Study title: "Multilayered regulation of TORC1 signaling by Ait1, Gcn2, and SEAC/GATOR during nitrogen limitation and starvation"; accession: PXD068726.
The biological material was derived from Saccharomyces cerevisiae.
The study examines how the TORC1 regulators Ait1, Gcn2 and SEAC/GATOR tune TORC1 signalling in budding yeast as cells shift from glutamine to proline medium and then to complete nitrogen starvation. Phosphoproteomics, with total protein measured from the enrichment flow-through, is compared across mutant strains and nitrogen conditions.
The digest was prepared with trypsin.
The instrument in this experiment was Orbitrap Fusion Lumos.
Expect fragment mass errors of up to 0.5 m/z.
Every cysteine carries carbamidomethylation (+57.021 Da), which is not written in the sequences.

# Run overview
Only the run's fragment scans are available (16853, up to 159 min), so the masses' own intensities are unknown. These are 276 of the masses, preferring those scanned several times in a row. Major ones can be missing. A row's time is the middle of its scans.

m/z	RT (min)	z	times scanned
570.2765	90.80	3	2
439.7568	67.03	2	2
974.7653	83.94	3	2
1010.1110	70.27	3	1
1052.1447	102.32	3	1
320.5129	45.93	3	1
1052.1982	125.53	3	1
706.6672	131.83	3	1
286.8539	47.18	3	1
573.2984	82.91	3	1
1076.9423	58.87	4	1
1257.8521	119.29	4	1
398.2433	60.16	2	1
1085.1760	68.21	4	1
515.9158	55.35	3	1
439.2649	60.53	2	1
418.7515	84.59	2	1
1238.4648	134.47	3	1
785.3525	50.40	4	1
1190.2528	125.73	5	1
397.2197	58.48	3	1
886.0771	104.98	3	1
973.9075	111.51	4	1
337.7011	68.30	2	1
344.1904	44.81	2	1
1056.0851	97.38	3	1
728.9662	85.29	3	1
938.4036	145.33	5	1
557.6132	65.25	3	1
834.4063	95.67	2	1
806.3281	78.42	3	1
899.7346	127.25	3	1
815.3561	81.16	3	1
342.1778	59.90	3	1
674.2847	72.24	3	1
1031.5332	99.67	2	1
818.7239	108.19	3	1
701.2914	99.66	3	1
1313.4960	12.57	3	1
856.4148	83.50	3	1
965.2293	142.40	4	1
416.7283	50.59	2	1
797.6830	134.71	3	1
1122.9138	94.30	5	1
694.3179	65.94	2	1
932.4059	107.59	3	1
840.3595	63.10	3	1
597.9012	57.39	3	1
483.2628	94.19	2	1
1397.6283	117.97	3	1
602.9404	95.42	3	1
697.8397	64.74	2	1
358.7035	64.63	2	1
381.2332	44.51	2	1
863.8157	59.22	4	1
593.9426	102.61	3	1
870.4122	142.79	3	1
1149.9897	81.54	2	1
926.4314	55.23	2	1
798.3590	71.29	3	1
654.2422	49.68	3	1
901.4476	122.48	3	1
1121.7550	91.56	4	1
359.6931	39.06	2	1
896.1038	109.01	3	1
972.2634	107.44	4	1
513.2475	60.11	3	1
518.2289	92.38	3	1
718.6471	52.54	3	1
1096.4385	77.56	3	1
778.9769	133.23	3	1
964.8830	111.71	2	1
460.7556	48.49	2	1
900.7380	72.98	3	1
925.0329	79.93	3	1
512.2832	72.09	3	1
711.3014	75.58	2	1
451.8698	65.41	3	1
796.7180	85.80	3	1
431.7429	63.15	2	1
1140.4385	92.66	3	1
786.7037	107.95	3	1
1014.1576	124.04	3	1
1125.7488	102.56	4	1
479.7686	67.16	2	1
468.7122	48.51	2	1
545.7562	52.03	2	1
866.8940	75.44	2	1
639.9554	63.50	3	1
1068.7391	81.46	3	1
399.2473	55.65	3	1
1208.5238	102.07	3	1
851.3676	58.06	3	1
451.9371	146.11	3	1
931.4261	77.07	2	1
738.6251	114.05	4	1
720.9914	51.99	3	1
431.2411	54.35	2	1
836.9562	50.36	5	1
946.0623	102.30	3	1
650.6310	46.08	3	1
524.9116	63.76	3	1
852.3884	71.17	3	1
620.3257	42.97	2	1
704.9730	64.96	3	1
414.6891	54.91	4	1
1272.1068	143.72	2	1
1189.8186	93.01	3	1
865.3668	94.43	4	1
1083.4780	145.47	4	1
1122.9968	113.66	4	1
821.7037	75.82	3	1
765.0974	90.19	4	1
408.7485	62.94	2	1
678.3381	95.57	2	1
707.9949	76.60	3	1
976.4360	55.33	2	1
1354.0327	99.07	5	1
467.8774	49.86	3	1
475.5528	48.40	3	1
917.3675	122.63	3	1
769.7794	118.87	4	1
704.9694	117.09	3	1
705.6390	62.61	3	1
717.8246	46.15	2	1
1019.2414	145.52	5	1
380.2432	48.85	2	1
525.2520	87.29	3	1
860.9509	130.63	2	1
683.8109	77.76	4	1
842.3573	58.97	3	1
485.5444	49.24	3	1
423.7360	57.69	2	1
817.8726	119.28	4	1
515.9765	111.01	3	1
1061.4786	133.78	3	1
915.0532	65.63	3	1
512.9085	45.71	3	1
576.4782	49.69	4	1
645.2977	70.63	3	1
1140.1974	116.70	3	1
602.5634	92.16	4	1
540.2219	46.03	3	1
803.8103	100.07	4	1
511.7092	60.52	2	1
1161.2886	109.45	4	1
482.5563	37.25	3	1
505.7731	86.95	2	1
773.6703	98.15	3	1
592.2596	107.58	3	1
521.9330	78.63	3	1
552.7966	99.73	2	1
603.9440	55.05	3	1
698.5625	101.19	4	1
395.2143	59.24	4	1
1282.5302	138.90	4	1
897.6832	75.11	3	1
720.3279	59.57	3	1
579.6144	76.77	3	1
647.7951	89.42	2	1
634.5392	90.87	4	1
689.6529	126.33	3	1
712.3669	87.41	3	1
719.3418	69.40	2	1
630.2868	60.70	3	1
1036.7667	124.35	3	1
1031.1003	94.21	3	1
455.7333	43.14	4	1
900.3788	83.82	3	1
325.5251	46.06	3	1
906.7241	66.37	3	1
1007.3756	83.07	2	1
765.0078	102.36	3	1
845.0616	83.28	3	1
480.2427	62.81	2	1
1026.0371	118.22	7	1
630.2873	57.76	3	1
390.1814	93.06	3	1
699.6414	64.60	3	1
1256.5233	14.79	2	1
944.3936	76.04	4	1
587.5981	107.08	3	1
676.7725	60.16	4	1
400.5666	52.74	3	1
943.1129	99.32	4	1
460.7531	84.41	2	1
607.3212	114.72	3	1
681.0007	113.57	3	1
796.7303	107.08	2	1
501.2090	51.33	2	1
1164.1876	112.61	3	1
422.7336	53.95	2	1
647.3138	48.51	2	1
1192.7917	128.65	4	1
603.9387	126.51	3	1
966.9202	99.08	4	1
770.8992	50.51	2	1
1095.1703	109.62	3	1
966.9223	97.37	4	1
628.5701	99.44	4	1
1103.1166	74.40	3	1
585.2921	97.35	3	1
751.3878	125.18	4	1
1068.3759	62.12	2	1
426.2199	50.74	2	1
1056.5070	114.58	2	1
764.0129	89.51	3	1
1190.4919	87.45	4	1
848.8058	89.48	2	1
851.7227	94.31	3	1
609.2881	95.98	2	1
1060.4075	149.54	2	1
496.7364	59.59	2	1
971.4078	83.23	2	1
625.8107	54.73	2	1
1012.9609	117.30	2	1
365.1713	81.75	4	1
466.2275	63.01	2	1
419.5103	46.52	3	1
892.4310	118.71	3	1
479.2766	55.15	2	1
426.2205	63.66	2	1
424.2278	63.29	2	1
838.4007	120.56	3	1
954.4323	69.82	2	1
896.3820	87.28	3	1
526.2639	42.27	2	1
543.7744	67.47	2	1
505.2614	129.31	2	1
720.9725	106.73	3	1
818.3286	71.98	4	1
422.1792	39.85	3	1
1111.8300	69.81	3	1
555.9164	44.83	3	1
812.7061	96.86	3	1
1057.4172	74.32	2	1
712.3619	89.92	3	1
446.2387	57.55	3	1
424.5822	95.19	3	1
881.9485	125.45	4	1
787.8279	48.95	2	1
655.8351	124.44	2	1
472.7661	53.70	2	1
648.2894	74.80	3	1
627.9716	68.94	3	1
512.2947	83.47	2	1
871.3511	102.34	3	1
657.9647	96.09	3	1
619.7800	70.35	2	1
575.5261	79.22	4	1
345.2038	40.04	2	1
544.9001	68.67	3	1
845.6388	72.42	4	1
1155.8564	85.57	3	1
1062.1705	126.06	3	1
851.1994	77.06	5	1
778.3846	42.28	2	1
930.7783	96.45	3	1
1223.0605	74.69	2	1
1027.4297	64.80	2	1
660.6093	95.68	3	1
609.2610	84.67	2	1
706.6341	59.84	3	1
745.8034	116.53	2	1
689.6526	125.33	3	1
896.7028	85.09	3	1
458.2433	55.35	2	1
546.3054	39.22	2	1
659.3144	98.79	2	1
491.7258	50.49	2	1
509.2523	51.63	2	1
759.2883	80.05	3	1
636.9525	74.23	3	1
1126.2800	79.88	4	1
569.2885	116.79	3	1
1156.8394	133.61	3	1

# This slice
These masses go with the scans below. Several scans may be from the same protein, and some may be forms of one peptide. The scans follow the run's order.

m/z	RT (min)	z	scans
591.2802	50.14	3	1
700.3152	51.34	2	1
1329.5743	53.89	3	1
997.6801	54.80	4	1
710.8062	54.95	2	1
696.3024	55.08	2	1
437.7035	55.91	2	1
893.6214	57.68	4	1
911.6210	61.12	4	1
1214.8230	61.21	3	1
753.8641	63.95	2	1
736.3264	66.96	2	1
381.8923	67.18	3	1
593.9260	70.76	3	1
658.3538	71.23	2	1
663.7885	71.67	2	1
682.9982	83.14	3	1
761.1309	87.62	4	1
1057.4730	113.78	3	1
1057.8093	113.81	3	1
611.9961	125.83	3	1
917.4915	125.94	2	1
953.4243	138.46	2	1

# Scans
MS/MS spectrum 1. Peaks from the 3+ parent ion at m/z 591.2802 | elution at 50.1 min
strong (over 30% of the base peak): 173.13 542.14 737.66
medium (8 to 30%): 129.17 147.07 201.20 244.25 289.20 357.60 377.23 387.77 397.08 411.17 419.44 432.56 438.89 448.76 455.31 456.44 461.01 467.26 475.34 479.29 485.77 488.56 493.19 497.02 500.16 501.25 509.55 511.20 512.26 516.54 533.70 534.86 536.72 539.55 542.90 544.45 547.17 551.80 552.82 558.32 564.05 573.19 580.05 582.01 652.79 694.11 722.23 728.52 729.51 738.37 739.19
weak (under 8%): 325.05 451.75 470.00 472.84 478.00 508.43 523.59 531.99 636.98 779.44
Call: no peptide assigned

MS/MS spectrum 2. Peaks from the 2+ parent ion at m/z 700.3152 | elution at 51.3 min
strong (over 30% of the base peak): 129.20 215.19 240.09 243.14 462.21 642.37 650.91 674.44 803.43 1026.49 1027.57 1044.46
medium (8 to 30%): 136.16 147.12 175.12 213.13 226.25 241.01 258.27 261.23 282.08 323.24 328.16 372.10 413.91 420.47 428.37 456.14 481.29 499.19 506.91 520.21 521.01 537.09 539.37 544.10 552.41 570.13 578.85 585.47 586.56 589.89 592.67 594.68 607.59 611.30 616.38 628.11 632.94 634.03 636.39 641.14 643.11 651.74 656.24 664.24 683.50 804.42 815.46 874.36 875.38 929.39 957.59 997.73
Call: KEST(ph)AEPDSLSR, more likely than not, 65% / KES(ph)TAEPDSLSR, less likely, 35%
These differ only in where the modification sits.
Matched peaks under the best match: 175.12 is y1+, 462.21 is y4+, 674.44 is y6+, 803.43 is y7+, 874.36 is y8+, 636.39 is y11++, 258.27 is b2+, 957.59 is y9-H3PO4+, 1044.46 is y10-H3PO4+, 240.09 is b2-H2O+, 328.16 is b3-NH3+, 428.37 is b4-H3PO4+, 499.19 is b5-H3PO4+, 521.01 is b10-H3PO4++, 650.91 is prec-H3PO4++, 804.42 is y7+ isotope, 875.38 is y8+ isotope

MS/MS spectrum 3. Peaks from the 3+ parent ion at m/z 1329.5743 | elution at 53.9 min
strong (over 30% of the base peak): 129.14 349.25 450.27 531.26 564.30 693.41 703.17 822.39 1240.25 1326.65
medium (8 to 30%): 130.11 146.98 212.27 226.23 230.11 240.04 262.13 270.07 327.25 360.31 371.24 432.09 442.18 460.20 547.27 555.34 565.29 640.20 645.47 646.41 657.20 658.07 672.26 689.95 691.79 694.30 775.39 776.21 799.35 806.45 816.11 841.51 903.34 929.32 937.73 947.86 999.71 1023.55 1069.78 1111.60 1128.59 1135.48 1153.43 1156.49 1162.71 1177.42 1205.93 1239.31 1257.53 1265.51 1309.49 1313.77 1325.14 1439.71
Call: VSTKDDEQSNEDNATANNQKDENISSENSEENTSDK, highly likely, 90%
Matched peaks: 262.13 is y2+, 349.25 is y3+, 450.27 is y4+, 564.30 is y5+, 693.41 is y6+, 822.39 is y7+, 1023.55 is y9+, 1326.65 is y12+, 1439.71 is y13+, 1177.42 is y21++, 531.26 is b5+, 646.41 is b6+, 775.39 is b7+, 903.34 is b8+, 129.14 is y1-H2O+, 547.27 is y5-NH3+, 1135.48 is y10-NH3+, 565.29 is y5+ isotope, 694.30 is y6+ isotope

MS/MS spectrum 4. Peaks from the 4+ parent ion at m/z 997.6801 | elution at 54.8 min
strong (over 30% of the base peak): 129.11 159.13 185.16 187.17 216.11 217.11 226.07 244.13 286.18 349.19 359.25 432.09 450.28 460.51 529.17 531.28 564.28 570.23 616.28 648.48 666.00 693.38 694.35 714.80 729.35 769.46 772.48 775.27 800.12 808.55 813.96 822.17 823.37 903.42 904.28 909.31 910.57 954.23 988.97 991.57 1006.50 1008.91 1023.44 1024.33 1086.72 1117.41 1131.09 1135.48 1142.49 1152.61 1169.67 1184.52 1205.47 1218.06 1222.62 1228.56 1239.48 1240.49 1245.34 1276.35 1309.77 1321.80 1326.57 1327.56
Call: VSTKDDEQSNEDN(deam)ATANNQKDENISSENSEENTSDK, less likely, 15% / VSTKDDEQSNEDNATAN(deam)NQKDENISSENSEENTSDK, less likely, 15% / VSTKDDEQSNEDNATANN(deam)QKDENISSENSEENTSDK, less likely, 10% / VSTKDDEQSN(deam)EDNATANNQKDENISSENSEENTSDK, less likely, 10% / other, about even, 50%
These differ only in where the modification sits.
Matched peaks under the best match: 349.19 is y3+, 450.28 is y4+, 564.28 is y5+, 693.38 is y6+, 909.31 is y8+, 1023.44 is y9+, 1152.61 is y10+, 1239.48 is y11+, 1326.57 is y12+, 187.17 is b2+, 531.28 is b5+, 775.27 is b7+, 903.42 is b8+, 1218.06 is b22++, 129.11 is y1-H2O+, 159.13 is a2+, 904.28 is b8+ isotope, 1024.33 is y9+ isotope, 1240.49 is y11+ isotope, 1327.56 is y12+ isotope

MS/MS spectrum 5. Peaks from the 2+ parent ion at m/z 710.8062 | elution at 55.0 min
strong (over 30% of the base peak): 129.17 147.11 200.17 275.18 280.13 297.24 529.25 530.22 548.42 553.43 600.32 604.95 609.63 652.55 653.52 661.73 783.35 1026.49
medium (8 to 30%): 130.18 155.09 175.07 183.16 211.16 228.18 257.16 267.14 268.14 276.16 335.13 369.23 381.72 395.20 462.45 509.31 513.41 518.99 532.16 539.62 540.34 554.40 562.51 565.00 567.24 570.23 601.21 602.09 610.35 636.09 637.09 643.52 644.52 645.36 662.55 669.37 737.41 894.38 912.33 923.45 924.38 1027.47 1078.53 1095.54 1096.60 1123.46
Call: NLS(ph)NENCSFKK, almost certain, 99%
Matched peaks: 147.11 is y1+, 275.18 is y2+, 669.37 is y5+, 335.13 is y5++, 783.35 is y6+, 1026.49 is y8+, 228.18 is b2+, 395.20 is b3+, 129.17 is y1-H2O+, 257.16 is y2-H2O+, 1095.54 is y9-H3PO4+, 548.42 is y9-H3PO4++, 604.95 is y10-H3PO4++, 211.16 is b2-NH3+, 297.24 is b3-H3PO4+, 540.34 is b5-H3PO4+, 200.17 is a2+, 509.31 is y4+ or b4+, 894.38 is y7-H2O+ or b7-H2O+, 912.33 is b7+ or y7+, 661.73 is prec-H3PO4++, 1027.47 is y8+ isotope, 1096.60 is y9-H3PO4+ isotope

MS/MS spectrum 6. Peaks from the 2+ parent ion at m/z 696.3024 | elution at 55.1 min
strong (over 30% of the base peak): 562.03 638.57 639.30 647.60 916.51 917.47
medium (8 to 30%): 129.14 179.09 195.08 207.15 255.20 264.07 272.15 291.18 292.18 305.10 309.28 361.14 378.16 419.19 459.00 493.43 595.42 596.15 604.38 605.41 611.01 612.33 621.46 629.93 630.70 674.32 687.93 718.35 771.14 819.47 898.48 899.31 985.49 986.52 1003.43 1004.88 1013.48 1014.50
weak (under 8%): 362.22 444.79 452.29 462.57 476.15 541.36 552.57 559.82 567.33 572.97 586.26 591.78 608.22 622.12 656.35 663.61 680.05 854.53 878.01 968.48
Call: NGHS(ph)PTNGQFPR, almost certain, 99%
Matched peaks: 272.15 is y2+, 419.19 is y3+, 604.38 is y5+, 718.35 is y6+, 819.47 is y7+, 916.51 is y8+, 459.00 is y8++, 611.01 is y10++, 639.30 is y11++, 309.28 is b3+, 476.15 is b4+, 674.32 is b6+, 255.20 is y2-NH3+, 898.48 is y8-H2O+, 985.49 is y9-H3PO4+, 493.43 is y9-H3PO4++, 562.03 is y10-H3PO4++, 291.18 is b3-H2O+, 378.16 is b4-H3PO4+, 656.35 is b6-H2O+, 647.60 is prec-H3PO4++, 605.41 is y5+ isotope, 917.47 is y8+ isotope

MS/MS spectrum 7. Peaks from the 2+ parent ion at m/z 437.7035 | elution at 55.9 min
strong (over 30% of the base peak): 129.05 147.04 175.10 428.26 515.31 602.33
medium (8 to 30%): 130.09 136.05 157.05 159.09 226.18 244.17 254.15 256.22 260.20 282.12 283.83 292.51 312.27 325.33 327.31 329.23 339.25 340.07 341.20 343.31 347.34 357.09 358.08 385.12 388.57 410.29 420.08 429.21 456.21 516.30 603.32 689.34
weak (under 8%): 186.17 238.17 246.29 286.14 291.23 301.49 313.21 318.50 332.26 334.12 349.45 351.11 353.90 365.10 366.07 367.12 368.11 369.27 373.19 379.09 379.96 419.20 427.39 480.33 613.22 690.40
Call: SSSS(ph)VSLK, more likely than not, 70% / SSSSVS(ph)LK, less likely, 15% / SSS(ph)SVSLK, less likely, 10%
These differ only in where the modification sits.
Matched peaks under the best match: 260.20 is y2+, 347.34 is y3+, 613.22 is y5+, 175.10 is b2+, 129.05 is y1-H2O+, 329.23 is y3-H2O+, 515.31 is y5-H3PO4+, 602.33 is y6-H3PO4+, 689.34 is y7-H3PO4+, 157.05 is b2-H2O+, 244.17 is b3-H2O+, 147.04 is y1+ or a2+, 516.30 is y5-H3PO4+ isotope, 603.32 is y6-H3PO4+ isotope, 690.40 is y7-H3PO4+ isotope

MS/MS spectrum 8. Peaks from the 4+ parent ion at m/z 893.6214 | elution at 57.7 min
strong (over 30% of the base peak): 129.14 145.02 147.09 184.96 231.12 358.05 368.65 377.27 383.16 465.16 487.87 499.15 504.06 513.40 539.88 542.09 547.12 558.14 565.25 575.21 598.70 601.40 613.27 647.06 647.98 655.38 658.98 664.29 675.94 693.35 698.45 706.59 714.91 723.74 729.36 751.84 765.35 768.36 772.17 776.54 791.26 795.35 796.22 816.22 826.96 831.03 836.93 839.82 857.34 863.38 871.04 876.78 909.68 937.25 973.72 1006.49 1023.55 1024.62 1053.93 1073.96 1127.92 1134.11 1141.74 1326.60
Relative to scan 3, this peptide measures about 415.24 Da lighter. Recurring here: that scan's y6+, y9+ and y12+. Moved by the same mass: scan 3's b6+ to 231.12 (b2+ here).
Call: DDEQSNEDNATANNQKDENISSENSEENTSDK, highly likely, 90%
Matched peaks: 147.09 is y1+, 693.35 is y6+, 1023.55 is y9+, 1326.60 is y12+, 1141.74 is y20++, 231.12 is b2+, 575.21 is b5+, 129.14 is y1-H2O+

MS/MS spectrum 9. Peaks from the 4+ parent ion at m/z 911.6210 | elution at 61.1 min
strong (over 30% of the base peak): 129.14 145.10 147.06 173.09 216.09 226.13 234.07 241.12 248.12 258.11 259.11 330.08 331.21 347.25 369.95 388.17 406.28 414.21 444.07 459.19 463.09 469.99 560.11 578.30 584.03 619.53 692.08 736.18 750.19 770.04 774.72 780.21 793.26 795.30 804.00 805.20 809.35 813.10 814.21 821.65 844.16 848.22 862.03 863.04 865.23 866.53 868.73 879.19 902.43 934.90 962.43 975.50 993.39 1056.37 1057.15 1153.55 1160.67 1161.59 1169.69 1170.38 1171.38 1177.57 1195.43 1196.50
Call: TAEEELSSGGEQSPENEDDNNSKSDENGDDNDSK via the M+1 peak, highly likely, 85% / other, less likely, 15%
Matched peaks: 147.06 is y1+, 234.07 is y2+, 463.09 is y4+, 578.30 is y5+, 750.19 is y7+, 993.39 is y9+, 1195.43 is y11+, 934.90 is y17++, 1056.37 is y19++, 1169.69 is y21++, 173.09 is b2+, 1160.67 is b22++, 129.14 is y1-H2O+, 145.10 is a2+, 1196.50 is y11+ isotope

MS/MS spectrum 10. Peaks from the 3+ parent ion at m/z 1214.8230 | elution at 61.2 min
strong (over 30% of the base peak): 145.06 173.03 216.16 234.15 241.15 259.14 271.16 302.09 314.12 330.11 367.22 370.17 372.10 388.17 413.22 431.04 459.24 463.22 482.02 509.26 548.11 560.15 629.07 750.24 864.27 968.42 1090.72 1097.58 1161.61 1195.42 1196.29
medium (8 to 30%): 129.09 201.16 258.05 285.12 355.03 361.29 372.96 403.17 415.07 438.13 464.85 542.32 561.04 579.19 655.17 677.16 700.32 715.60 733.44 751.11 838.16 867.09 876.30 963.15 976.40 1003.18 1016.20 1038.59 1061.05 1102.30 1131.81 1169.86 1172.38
Call: TAEEELSSGGEQSPENEDDNNSKSDENGDDNDSK, highly likely, 90%
Matched peaks: 234.15 is y2+, 463.22 is y4+, 750.24 is y7+, 864.27 is y8+, 1195.42 is y11+, 1169.86 is y21++, 173.03 is b2+, 302.09 is b3+, 431.04 is b4+, 560.15 is b5+, 1003.18 is b19++, 129.09 is y1-H2O+, 976.40 is y9-NH3+, 655.17 is b6-H2O+, 145.06 is a2+, 403.17 is a4+, 876.30 is a9+, 751.11 is y7+ isotope, 1196.29 is y11+ isotope

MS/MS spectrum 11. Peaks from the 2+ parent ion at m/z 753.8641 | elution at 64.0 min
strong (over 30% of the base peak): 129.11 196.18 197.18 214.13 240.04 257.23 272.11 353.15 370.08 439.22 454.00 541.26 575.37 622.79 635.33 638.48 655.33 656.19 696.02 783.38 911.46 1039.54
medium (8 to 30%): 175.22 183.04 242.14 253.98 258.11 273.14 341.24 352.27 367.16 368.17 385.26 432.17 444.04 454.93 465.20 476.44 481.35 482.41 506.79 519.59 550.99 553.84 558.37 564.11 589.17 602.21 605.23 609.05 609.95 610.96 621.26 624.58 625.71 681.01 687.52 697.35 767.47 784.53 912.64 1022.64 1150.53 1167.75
Call: QLQQQQNSLS(ph)PR, almost certain, 99%
Matched peaks: 175.22 is y1+, 272.11 is y2+, 439.22 is y3+, 242.14 is b2+, 370.08 is b3+, 253.98 is y2-H2O+, 341.24 is y3-H3PO4+, 541.26 is y5-H3PO4+, 621.26 is y5-H2O+, 655.33 is y6-H3PO4+, 783.38 is y7-H3PO4+, 911.46 is y8-H3PO4+, 1039.54 is y9-H3PO4+, 352.27 is b3-H2O+, 353.15 is b3-NH3+, 481.35 is b4-NH3+, 609.05 is b5-NH3+, 214.13 is a2+, 912.64 is y8-H3PO4+ isotope

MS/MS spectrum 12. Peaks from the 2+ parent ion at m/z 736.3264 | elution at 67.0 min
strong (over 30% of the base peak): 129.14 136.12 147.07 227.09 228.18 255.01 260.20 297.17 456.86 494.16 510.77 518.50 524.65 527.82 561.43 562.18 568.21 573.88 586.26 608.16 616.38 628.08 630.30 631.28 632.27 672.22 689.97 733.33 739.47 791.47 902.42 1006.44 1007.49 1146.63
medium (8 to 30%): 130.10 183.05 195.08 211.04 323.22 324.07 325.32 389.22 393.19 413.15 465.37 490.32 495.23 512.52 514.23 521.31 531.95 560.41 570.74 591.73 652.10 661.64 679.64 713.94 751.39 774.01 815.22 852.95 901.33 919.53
Call: INS(ph)ASQTEGDELK, highly likely, 95%
Matched peaks: 147.07 is y1+, 260.20 is y2+, 389.22 is y3+, 561.43 is y5+, 791.47 is y7+, 919.53 is y8+, 1006.44 is y9+, 129.14 is y1-H2O+, 1146.63 is y11-H3PO4+, 573.88 is y11-H3PO4++, 211.04 is b2-NH3+, 297.17 is b3-H3PO4+, 1007.49 is y9+ isotope

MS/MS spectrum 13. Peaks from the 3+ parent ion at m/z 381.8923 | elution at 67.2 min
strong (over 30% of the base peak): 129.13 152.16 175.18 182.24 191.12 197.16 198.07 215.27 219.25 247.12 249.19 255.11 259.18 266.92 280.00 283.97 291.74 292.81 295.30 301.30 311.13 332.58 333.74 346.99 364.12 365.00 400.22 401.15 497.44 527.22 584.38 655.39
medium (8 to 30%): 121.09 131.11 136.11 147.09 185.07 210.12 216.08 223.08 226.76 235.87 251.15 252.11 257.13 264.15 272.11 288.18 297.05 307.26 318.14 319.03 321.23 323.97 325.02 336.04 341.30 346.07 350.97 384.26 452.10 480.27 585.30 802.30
Call: EIVFASPPRK, almost certain, 99%
Matched peaks: 147.09 is y1+, 400.22 is y3+, 497.44 is y4+, 584.38 is y5+, 292.81 is y5++, 655.39 is y6+, 219.25 is y6+++, 802.30 is y7+, 301.30 is y8+++, 129.13 is y1-H2O+, 480.27 is y4-NH3+, 215.27 is a2+, 585.30 is y5+ isotope

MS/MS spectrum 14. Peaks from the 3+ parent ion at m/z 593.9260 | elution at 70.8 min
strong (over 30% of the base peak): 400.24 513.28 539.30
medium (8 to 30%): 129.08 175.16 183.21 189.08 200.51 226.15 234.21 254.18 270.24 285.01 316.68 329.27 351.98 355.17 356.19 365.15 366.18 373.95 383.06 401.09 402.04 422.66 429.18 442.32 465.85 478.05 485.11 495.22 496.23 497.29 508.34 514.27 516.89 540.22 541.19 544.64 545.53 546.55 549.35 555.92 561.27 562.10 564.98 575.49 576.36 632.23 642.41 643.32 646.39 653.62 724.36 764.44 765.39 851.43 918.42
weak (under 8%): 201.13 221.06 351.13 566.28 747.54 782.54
Call: STT(ph)PSHSGT(ph)PQPLGPR, about even, 55% / STT(ph)PSHS(ph)GTPQPLGPR, less likely, 20% / STTPS(ph)HSGT(ph)PQPLGPR, less likely, 10% / other, less likely, 15%
These differ only in where the modification sits.
Matched peaks under the best match: 175.16 is y1+, 329.27 is y3+, 442.32 is y4+, 539.30 is y5+, 764.44 is y7+, 545.53 is y10++, 189.08 is b2+, 254.18 is y2-H2O+, 508.34 is b10-H3PO4++, 564.98 is y11-H3PO4++ or y15+++, 540.22 is y5+ isotope, 765.39 is y7+ isotope

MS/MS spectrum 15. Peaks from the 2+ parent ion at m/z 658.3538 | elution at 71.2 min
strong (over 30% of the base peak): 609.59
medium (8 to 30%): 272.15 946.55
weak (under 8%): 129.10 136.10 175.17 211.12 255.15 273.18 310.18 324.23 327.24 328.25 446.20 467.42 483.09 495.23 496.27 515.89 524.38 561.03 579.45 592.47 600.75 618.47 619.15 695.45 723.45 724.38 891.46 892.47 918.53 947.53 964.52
Call: VARPLSVPGS(ph)PR, highly likely, 95%
Matched peaks: 175.17 is y1+, 272.15 is y2+, 327.24 is b3+, 723.45 is b7+, 891.46 is y9-H3PO4+, 946.55 is b10-H3PO4+, 695.45 is a7+, 609.59 is prec-H3PO4++, 724.38 is b7+ isotope, 947.53 is b10-H3PO4+ isotope

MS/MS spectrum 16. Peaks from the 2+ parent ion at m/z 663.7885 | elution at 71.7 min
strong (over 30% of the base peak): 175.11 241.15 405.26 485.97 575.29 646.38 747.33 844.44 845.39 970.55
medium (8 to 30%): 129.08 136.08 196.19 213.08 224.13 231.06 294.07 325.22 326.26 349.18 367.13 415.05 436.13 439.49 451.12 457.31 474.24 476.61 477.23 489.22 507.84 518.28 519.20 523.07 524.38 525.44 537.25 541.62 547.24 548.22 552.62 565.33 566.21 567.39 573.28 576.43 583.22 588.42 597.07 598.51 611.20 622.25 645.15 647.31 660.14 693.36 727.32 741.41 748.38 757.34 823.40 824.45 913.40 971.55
Call: EEGS(ph)PTAGITER, almost certain, 99%
Matched peaks: 175.11 is y1+, 405.26 is y3+, 518.28 is y4+, 575.29 is y5+, 646.38 is y6+, 747.33 is y7+, 844.44 is y8+, 913.40 is y9-H3PO4+, 970.55 is y10-H3PO4+, 485.97 is y10-H3PO4++, 241.15 is b2-H2O+, 583.22 is b6-H3PO4+, 231.06 is a2+, 576.43 is y5+ isotope, 647.31 is y6+ isotope, 748.38 is y7+ isotope, 845.39 is y8+ isotope

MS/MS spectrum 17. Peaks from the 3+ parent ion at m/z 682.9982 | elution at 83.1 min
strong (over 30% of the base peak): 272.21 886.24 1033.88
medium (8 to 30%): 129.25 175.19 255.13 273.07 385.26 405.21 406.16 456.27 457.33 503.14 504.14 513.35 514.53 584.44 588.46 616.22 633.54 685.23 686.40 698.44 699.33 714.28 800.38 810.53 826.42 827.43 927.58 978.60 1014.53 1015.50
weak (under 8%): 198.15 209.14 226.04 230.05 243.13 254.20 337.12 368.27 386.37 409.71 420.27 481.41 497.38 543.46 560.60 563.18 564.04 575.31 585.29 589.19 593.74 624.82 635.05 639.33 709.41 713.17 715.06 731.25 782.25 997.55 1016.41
Call: QPQS(ph)PLSSQSTQNQAIPR, almost certain, 99%
Matched peaks: 175.19 is y1+, 272.21 is y2+, 385.26 is y3+, 456.27 is y4+, 584.44 is y5+, 698.44 is y6+, 826.42 is y7+, 927.58 is y8+, 1014.53 is y9+, 226.04 is b2+, 731.25 is b6+, 254.20 is y2-H2O+, 255.13 is y2-NH3+, 368.27 is y3-NH3+, 997.55 is y9-NH3+, 209.14 is b2-NH3+, 337.12 is b3-NH3+, 503.14 is b4-H2O+, 714.28 is b6-NH3+, 800.38 is b7-H2O+, 198.15 is a2+, 386.37 is y3+ isotope, 585.29 is y5+ isotope, 827.43 is y7+ isotope

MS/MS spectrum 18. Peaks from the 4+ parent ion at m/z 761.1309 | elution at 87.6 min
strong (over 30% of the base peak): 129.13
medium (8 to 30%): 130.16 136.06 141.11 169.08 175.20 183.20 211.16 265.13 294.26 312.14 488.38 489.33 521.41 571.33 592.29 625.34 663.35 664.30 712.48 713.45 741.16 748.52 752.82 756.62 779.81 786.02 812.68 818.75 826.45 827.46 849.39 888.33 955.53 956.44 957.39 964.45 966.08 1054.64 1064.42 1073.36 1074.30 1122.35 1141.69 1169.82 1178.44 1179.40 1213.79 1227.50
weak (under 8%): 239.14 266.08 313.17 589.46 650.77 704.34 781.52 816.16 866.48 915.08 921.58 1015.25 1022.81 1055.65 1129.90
Call: EYKPAPLTLAETHS(ph)PNASVENSHTIVR, more likely than not, 75% / EYKPAPLTLAET(ph)HSPNASVENSHTIVR, less likely, 15% / EYKPAPLTLAETHSPNAS(ph)VENSHTIVR, less likely, 5%
These differ only in where the modification sits.
Matched peaks under the best match: 175.20 is y1+, 488.38 is y4+, 625.34 is y5+, 712.48 is y6+, 826.45 is y7+, 955.53 is y8+, 1054.64 is y9+, 1141.69 is y10+, 915.08 is y16++, 1015.25 is y18++, 1122.35 is y20++, 748.52 is y20+++, 1227.50 is y22++, 818.75 is y22+++, 211.16 is b3++, 589.46 is b5+, 1022.81 is y19-H3PO4++, 1129.90 is y21-H3PO4++, 1169.82 is y21-H2O++, 781.52 is b7-H2O+, 866.48 is b16-H3PO4++, 265.13 is a2+, 571.33 is b5-H2O+ or y10++, 1178.44 is y22-H3PO4++ or y21++, 1213.79 is b11+ or y23-H3PO4++, 136.06 is Y immonium, 713.45 is y6+ isotope, 827.46 is y7+ isotope, 956.44 is y8+ isotope

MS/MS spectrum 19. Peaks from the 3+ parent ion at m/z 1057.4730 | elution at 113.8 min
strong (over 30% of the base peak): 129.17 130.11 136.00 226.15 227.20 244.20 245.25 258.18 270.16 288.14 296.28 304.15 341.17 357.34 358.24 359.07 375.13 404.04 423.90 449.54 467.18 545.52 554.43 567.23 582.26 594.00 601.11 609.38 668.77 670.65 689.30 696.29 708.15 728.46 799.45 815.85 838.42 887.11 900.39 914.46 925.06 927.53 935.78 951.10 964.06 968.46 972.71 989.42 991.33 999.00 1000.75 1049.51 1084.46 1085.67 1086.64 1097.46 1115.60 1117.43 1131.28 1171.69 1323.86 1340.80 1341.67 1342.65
Call: SSEVS(ph)SQDPDSGVAGEFAPQNTTAQLENPK, less likely, 30% / SSEVSS(ph)QDPDSGVAGEFAPQNTTAQLENPK, less likely, 30% / SSEVSSQDPDS(ph)GVAGEFAPQNTTAQLENPK, less likely, 20% / other, less likely, 20%
These differ only in where the modification sits.
Matched peaks under the best match: 244.20 is y2+, 358.24 is y3+, 728.46 is y6+, 799.45 is y7+, 1115.60 is y10+, 1340.80 is y12+, 304.15 is b3+, 1085.67 is b21++, 1342.65 is b26++, 129.17 is y1-H2O+, 226.15 is y2-H2O+, 900.39 is b8+ or y8+, 1341.67 is y12+ isotope

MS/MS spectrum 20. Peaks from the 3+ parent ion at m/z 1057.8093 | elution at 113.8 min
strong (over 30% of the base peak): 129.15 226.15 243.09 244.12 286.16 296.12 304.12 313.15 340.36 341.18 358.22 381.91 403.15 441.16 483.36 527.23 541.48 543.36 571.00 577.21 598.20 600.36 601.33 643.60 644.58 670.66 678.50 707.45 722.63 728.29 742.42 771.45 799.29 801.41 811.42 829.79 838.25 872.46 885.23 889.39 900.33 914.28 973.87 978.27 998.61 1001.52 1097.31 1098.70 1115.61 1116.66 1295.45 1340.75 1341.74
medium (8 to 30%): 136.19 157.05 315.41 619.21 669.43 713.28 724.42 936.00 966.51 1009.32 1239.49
Call: SSEVSSQDPDS(ph)GVAGEFAPQNTTAQLENPK via the M+1 peak, about even, 60% / SSEVSS(ph)QDPDSGVAGEFAPQNTTAQLENPK via the M+1 peak, less likely, 20% / SSEVS(ph)SQDPDSGVAGEFAPQNTTAQLENPK via the M+1 peak, less likely, 5%
These differ only in where the modification sits.
Matched peaks under the best match: 244.12 is y2+, 358.22 is y3+, 600.36 is y5+, 728.29 is y6+, 799.29 is y7+, 1001.52 is y9+, 1115.61 is y10+, 1340.75 is y12+, 304.12 is b3+, 403.15 is b4+, 577.21 is b6+, 742.42 is b15++, 129.15 is y1-H2O+, 226.15 is y2-H2O+, 157.05 is b2-H2O+, 286.16 is b3-H2O+, 1239.49 is b12-NH3+, 669.43 is b13-H2O++

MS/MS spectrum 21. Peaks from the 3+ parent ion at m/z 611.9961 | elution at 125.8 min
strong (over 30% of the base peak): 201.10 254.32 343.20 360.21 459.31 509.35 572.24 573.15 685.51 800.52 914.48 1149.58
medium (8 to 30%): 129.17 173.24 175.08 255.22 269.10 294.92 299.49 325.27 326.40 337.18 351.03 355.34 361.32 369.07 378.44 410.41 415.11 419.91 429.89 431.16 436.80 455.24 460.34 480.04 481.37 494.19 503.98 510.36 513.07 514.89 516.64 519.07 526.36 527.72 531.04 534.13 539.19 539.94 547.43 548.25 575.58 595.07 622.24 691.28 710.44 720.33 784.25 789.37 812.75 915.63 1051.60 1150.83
Call: RPSS(ph)VLSLNDLLVGQR, about even, 60% / RPS(ph)SVLSLNDLLVGQR, less likely, 35%
These differ only in where the modification sits.
Matched peaks under the best match: 175.08 is y1+, 360.21 is y3+, 459.31 is y4+, 572.24 is y5+, 685.51 is y6+, 800.52 is y7+, 914.48 is y8+, 254.32 is b2+, 720.33 is b6+, 1149.58 is b10+, 575.58 is b10++, 509.35 is b5-H3PO4+, 789.37 is b7-H2O+, 355.34 is b7-H3PO4++, 1051.60 is b10-H3PO4+, 526.36 is b10-H3PO4++, 129.17 is a1+, 343.20 is y3-NH3+ or y6++, 460.34 is y4+ isotope, 915.63 is y8+ isotope

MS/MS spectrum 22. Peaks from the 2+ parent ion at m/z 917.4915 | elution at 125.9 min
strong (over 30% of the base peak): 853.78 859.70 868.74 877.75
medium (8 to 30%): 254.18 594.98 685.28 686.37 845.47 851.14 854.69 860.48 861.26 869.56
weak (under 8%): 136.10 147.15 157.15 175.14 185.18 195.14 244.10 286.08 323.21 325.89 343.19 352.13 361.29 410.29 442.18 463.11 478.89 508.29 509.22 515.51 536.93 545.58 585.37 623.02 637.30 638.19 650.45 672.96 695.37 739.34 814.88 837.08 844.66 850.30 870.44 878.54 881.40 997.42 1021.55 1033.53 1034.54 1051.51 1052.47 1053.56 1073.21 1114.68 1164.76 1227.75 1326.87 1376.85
Call: unknown

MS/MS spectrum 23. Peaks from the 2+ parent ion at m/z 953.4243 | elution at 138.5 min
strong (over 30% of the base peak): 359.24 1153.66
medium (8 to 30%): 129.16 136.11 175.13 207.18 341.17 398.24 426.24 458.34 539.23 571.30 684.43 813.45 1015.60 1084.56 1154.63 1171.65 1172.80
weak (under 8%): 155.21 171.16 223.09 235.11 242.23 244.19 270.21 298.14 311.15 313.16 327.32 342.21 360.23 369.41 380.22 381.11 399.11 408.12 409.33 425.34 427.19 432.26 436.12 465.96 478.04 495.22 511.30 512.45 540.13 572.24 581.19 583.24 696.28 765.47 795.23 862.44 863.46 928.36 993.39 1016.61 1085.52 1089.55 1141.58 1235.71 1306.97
Call: IGADS(ph)ISS(ph)SDEILVPSR, about even, 55% / IGADS(ph)IS(ph)SSDEILVPSR, less likely, 30% / IGADS(ph)ISSS(ph)DEILVPSR, less likely, 5%
These differ only in where the modification sits.
Matched peaks under the best match: 175.13 is y1+, 359.24 is y3+, 458.34 is y4+, 571.30 is y5+, 684.43 is y6+, 813.45 is y7+, 1015.60 is y9+, 171.16 is b2+, 242.23 is b3+, 244.19 is y2-H2O+, 341.17 is y3-H2O+, 1084.56 is y10-H3PO4+, 1171.65 is y11-H3PO4+, 426.24 is b5-H3PO4+, 539.23 is b6-H3PO4+, 696.28 is a7+, 360.23 is y3+ isotope, 427.19 is b5-H3PO4+ isotope, 540.13 is b6-H3PO4+ isotope, 572.24 is y5+ isotope, 1016.61 is y9+ isotope, 1085.52 is y10-H3PO4+ isotope, 1172.80 is y11-H3PO4+ isotope

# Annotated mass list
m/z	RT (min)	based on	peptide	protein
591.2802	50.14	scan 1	unlabelled	-
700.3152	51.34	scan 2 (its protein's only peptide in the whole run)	KEST(ph)AEPDSLSR (site uncertain)	NVJ1 (rests on one peptide)
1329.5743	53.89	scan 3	VSTKDDEQSNEDNATANNQKDENISSENSEENTSDK	MIA40
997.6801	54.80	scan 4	VSTKDDEQSNEDN(deam)ATANNQKDENISSENSEENTSDK (only a guess)	MIA40, if the peptide is right
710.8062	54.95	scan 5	NLS(ph)NENCSFKK	SST2
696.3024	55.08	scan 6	NGHS(ph)PTNGQFPR	CLA4
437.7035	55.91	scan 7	SSSS(ph)VSLK (site uncertain)	GPD1
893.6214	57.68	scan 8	DDEQSNEDNATANNQKDENISSENSEENTSDK	MIA40
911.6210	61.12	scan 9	TAEEELSSGGEQSPENEDDNNSKSDENGDDNDSK via the M+1 peak	MIA40
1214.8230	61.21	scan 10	TAEEELSSGGEQSPENEDDNNSKSDENGDDNDSK	MIA40
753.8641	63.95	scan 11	QLQQQQNSLS(ph)PR	MIG1
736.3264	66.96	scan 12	INS(ph)ASQTEGDELK	HPR1
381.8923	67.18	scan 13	EIVFASPPRK	HIS4
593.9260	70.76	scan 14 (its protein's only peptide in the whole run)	STT(ph)PSHSGT(ph)PQPLGPR (site uncertain)	RSC2 (rests on one peptide)
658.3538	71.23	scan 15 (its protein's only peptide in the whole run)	VARPLSVPGS(ph)PR	GSY2 (rests on one peptide)
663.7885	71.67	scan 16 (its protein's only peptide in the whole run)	EEGS(ph)PTAGITER	DGA1 (rests on one peptide)
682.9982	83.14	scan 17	QPQS(ph)PLSSQSTQNQAIPR	CLA4
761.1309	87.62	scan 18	EYKPAPLTLAETHS(ph)PNASVENSHTIVR (site uncertain)	SST2
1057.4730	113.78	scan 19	SSEVS(ph)SQDPDSGVAGEFAPQNTTAQLENPK (site uncertain)	HPR1
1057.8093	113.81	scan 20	SSEVSSQDPDS(ph)GVAGEFAPQNTTAQLENPK via the M+1 peak (site uncertain)	HPR1
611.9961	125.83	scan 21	RPSS(ph)VLSLNDLLVGQR (site uncertain)	MIG1
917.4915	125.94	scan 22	unlabelled	-
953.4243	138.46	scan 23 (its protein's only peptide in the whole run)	IGADS(ph)ISS(ph)SDEILVPSR (site uncertain)	YCT1 (rests on one peptide)

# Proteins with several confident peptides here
- Scans 3, 8, 9 and 10: 3 peptides of Mitochondrial intermembrane space import and assembly protein 40 (MIA40, P36046). These scans cover residues 82-115 and 162-197 of its 403 residues. Scan 4 may belong here too.
- Scans 5 and 18: 2 peptides of Protein SST2 (SST2, P11972). These scans cover residues 585-595 and 604-630 of its 698 residues.
- Scans 6 and 17: 2 peptides of Serine/threonine-protein kinase CLA4 (CLA4, P48562). These scans cover residues 348-359 and 422-439 of its 842 residues.
- Scans 11 and 21: 2 peptides of Regulatory protein MIG1 (MIG1, P27705). These scans cover residues 255-266 and 308-323 of its 504 residues.
- Scans 12, 19 and 20: 2 peptides of THO complex subunit HPR1 (HPR1, P17629). These scans cover residues 671-683 and 702-731 of its 752 residues.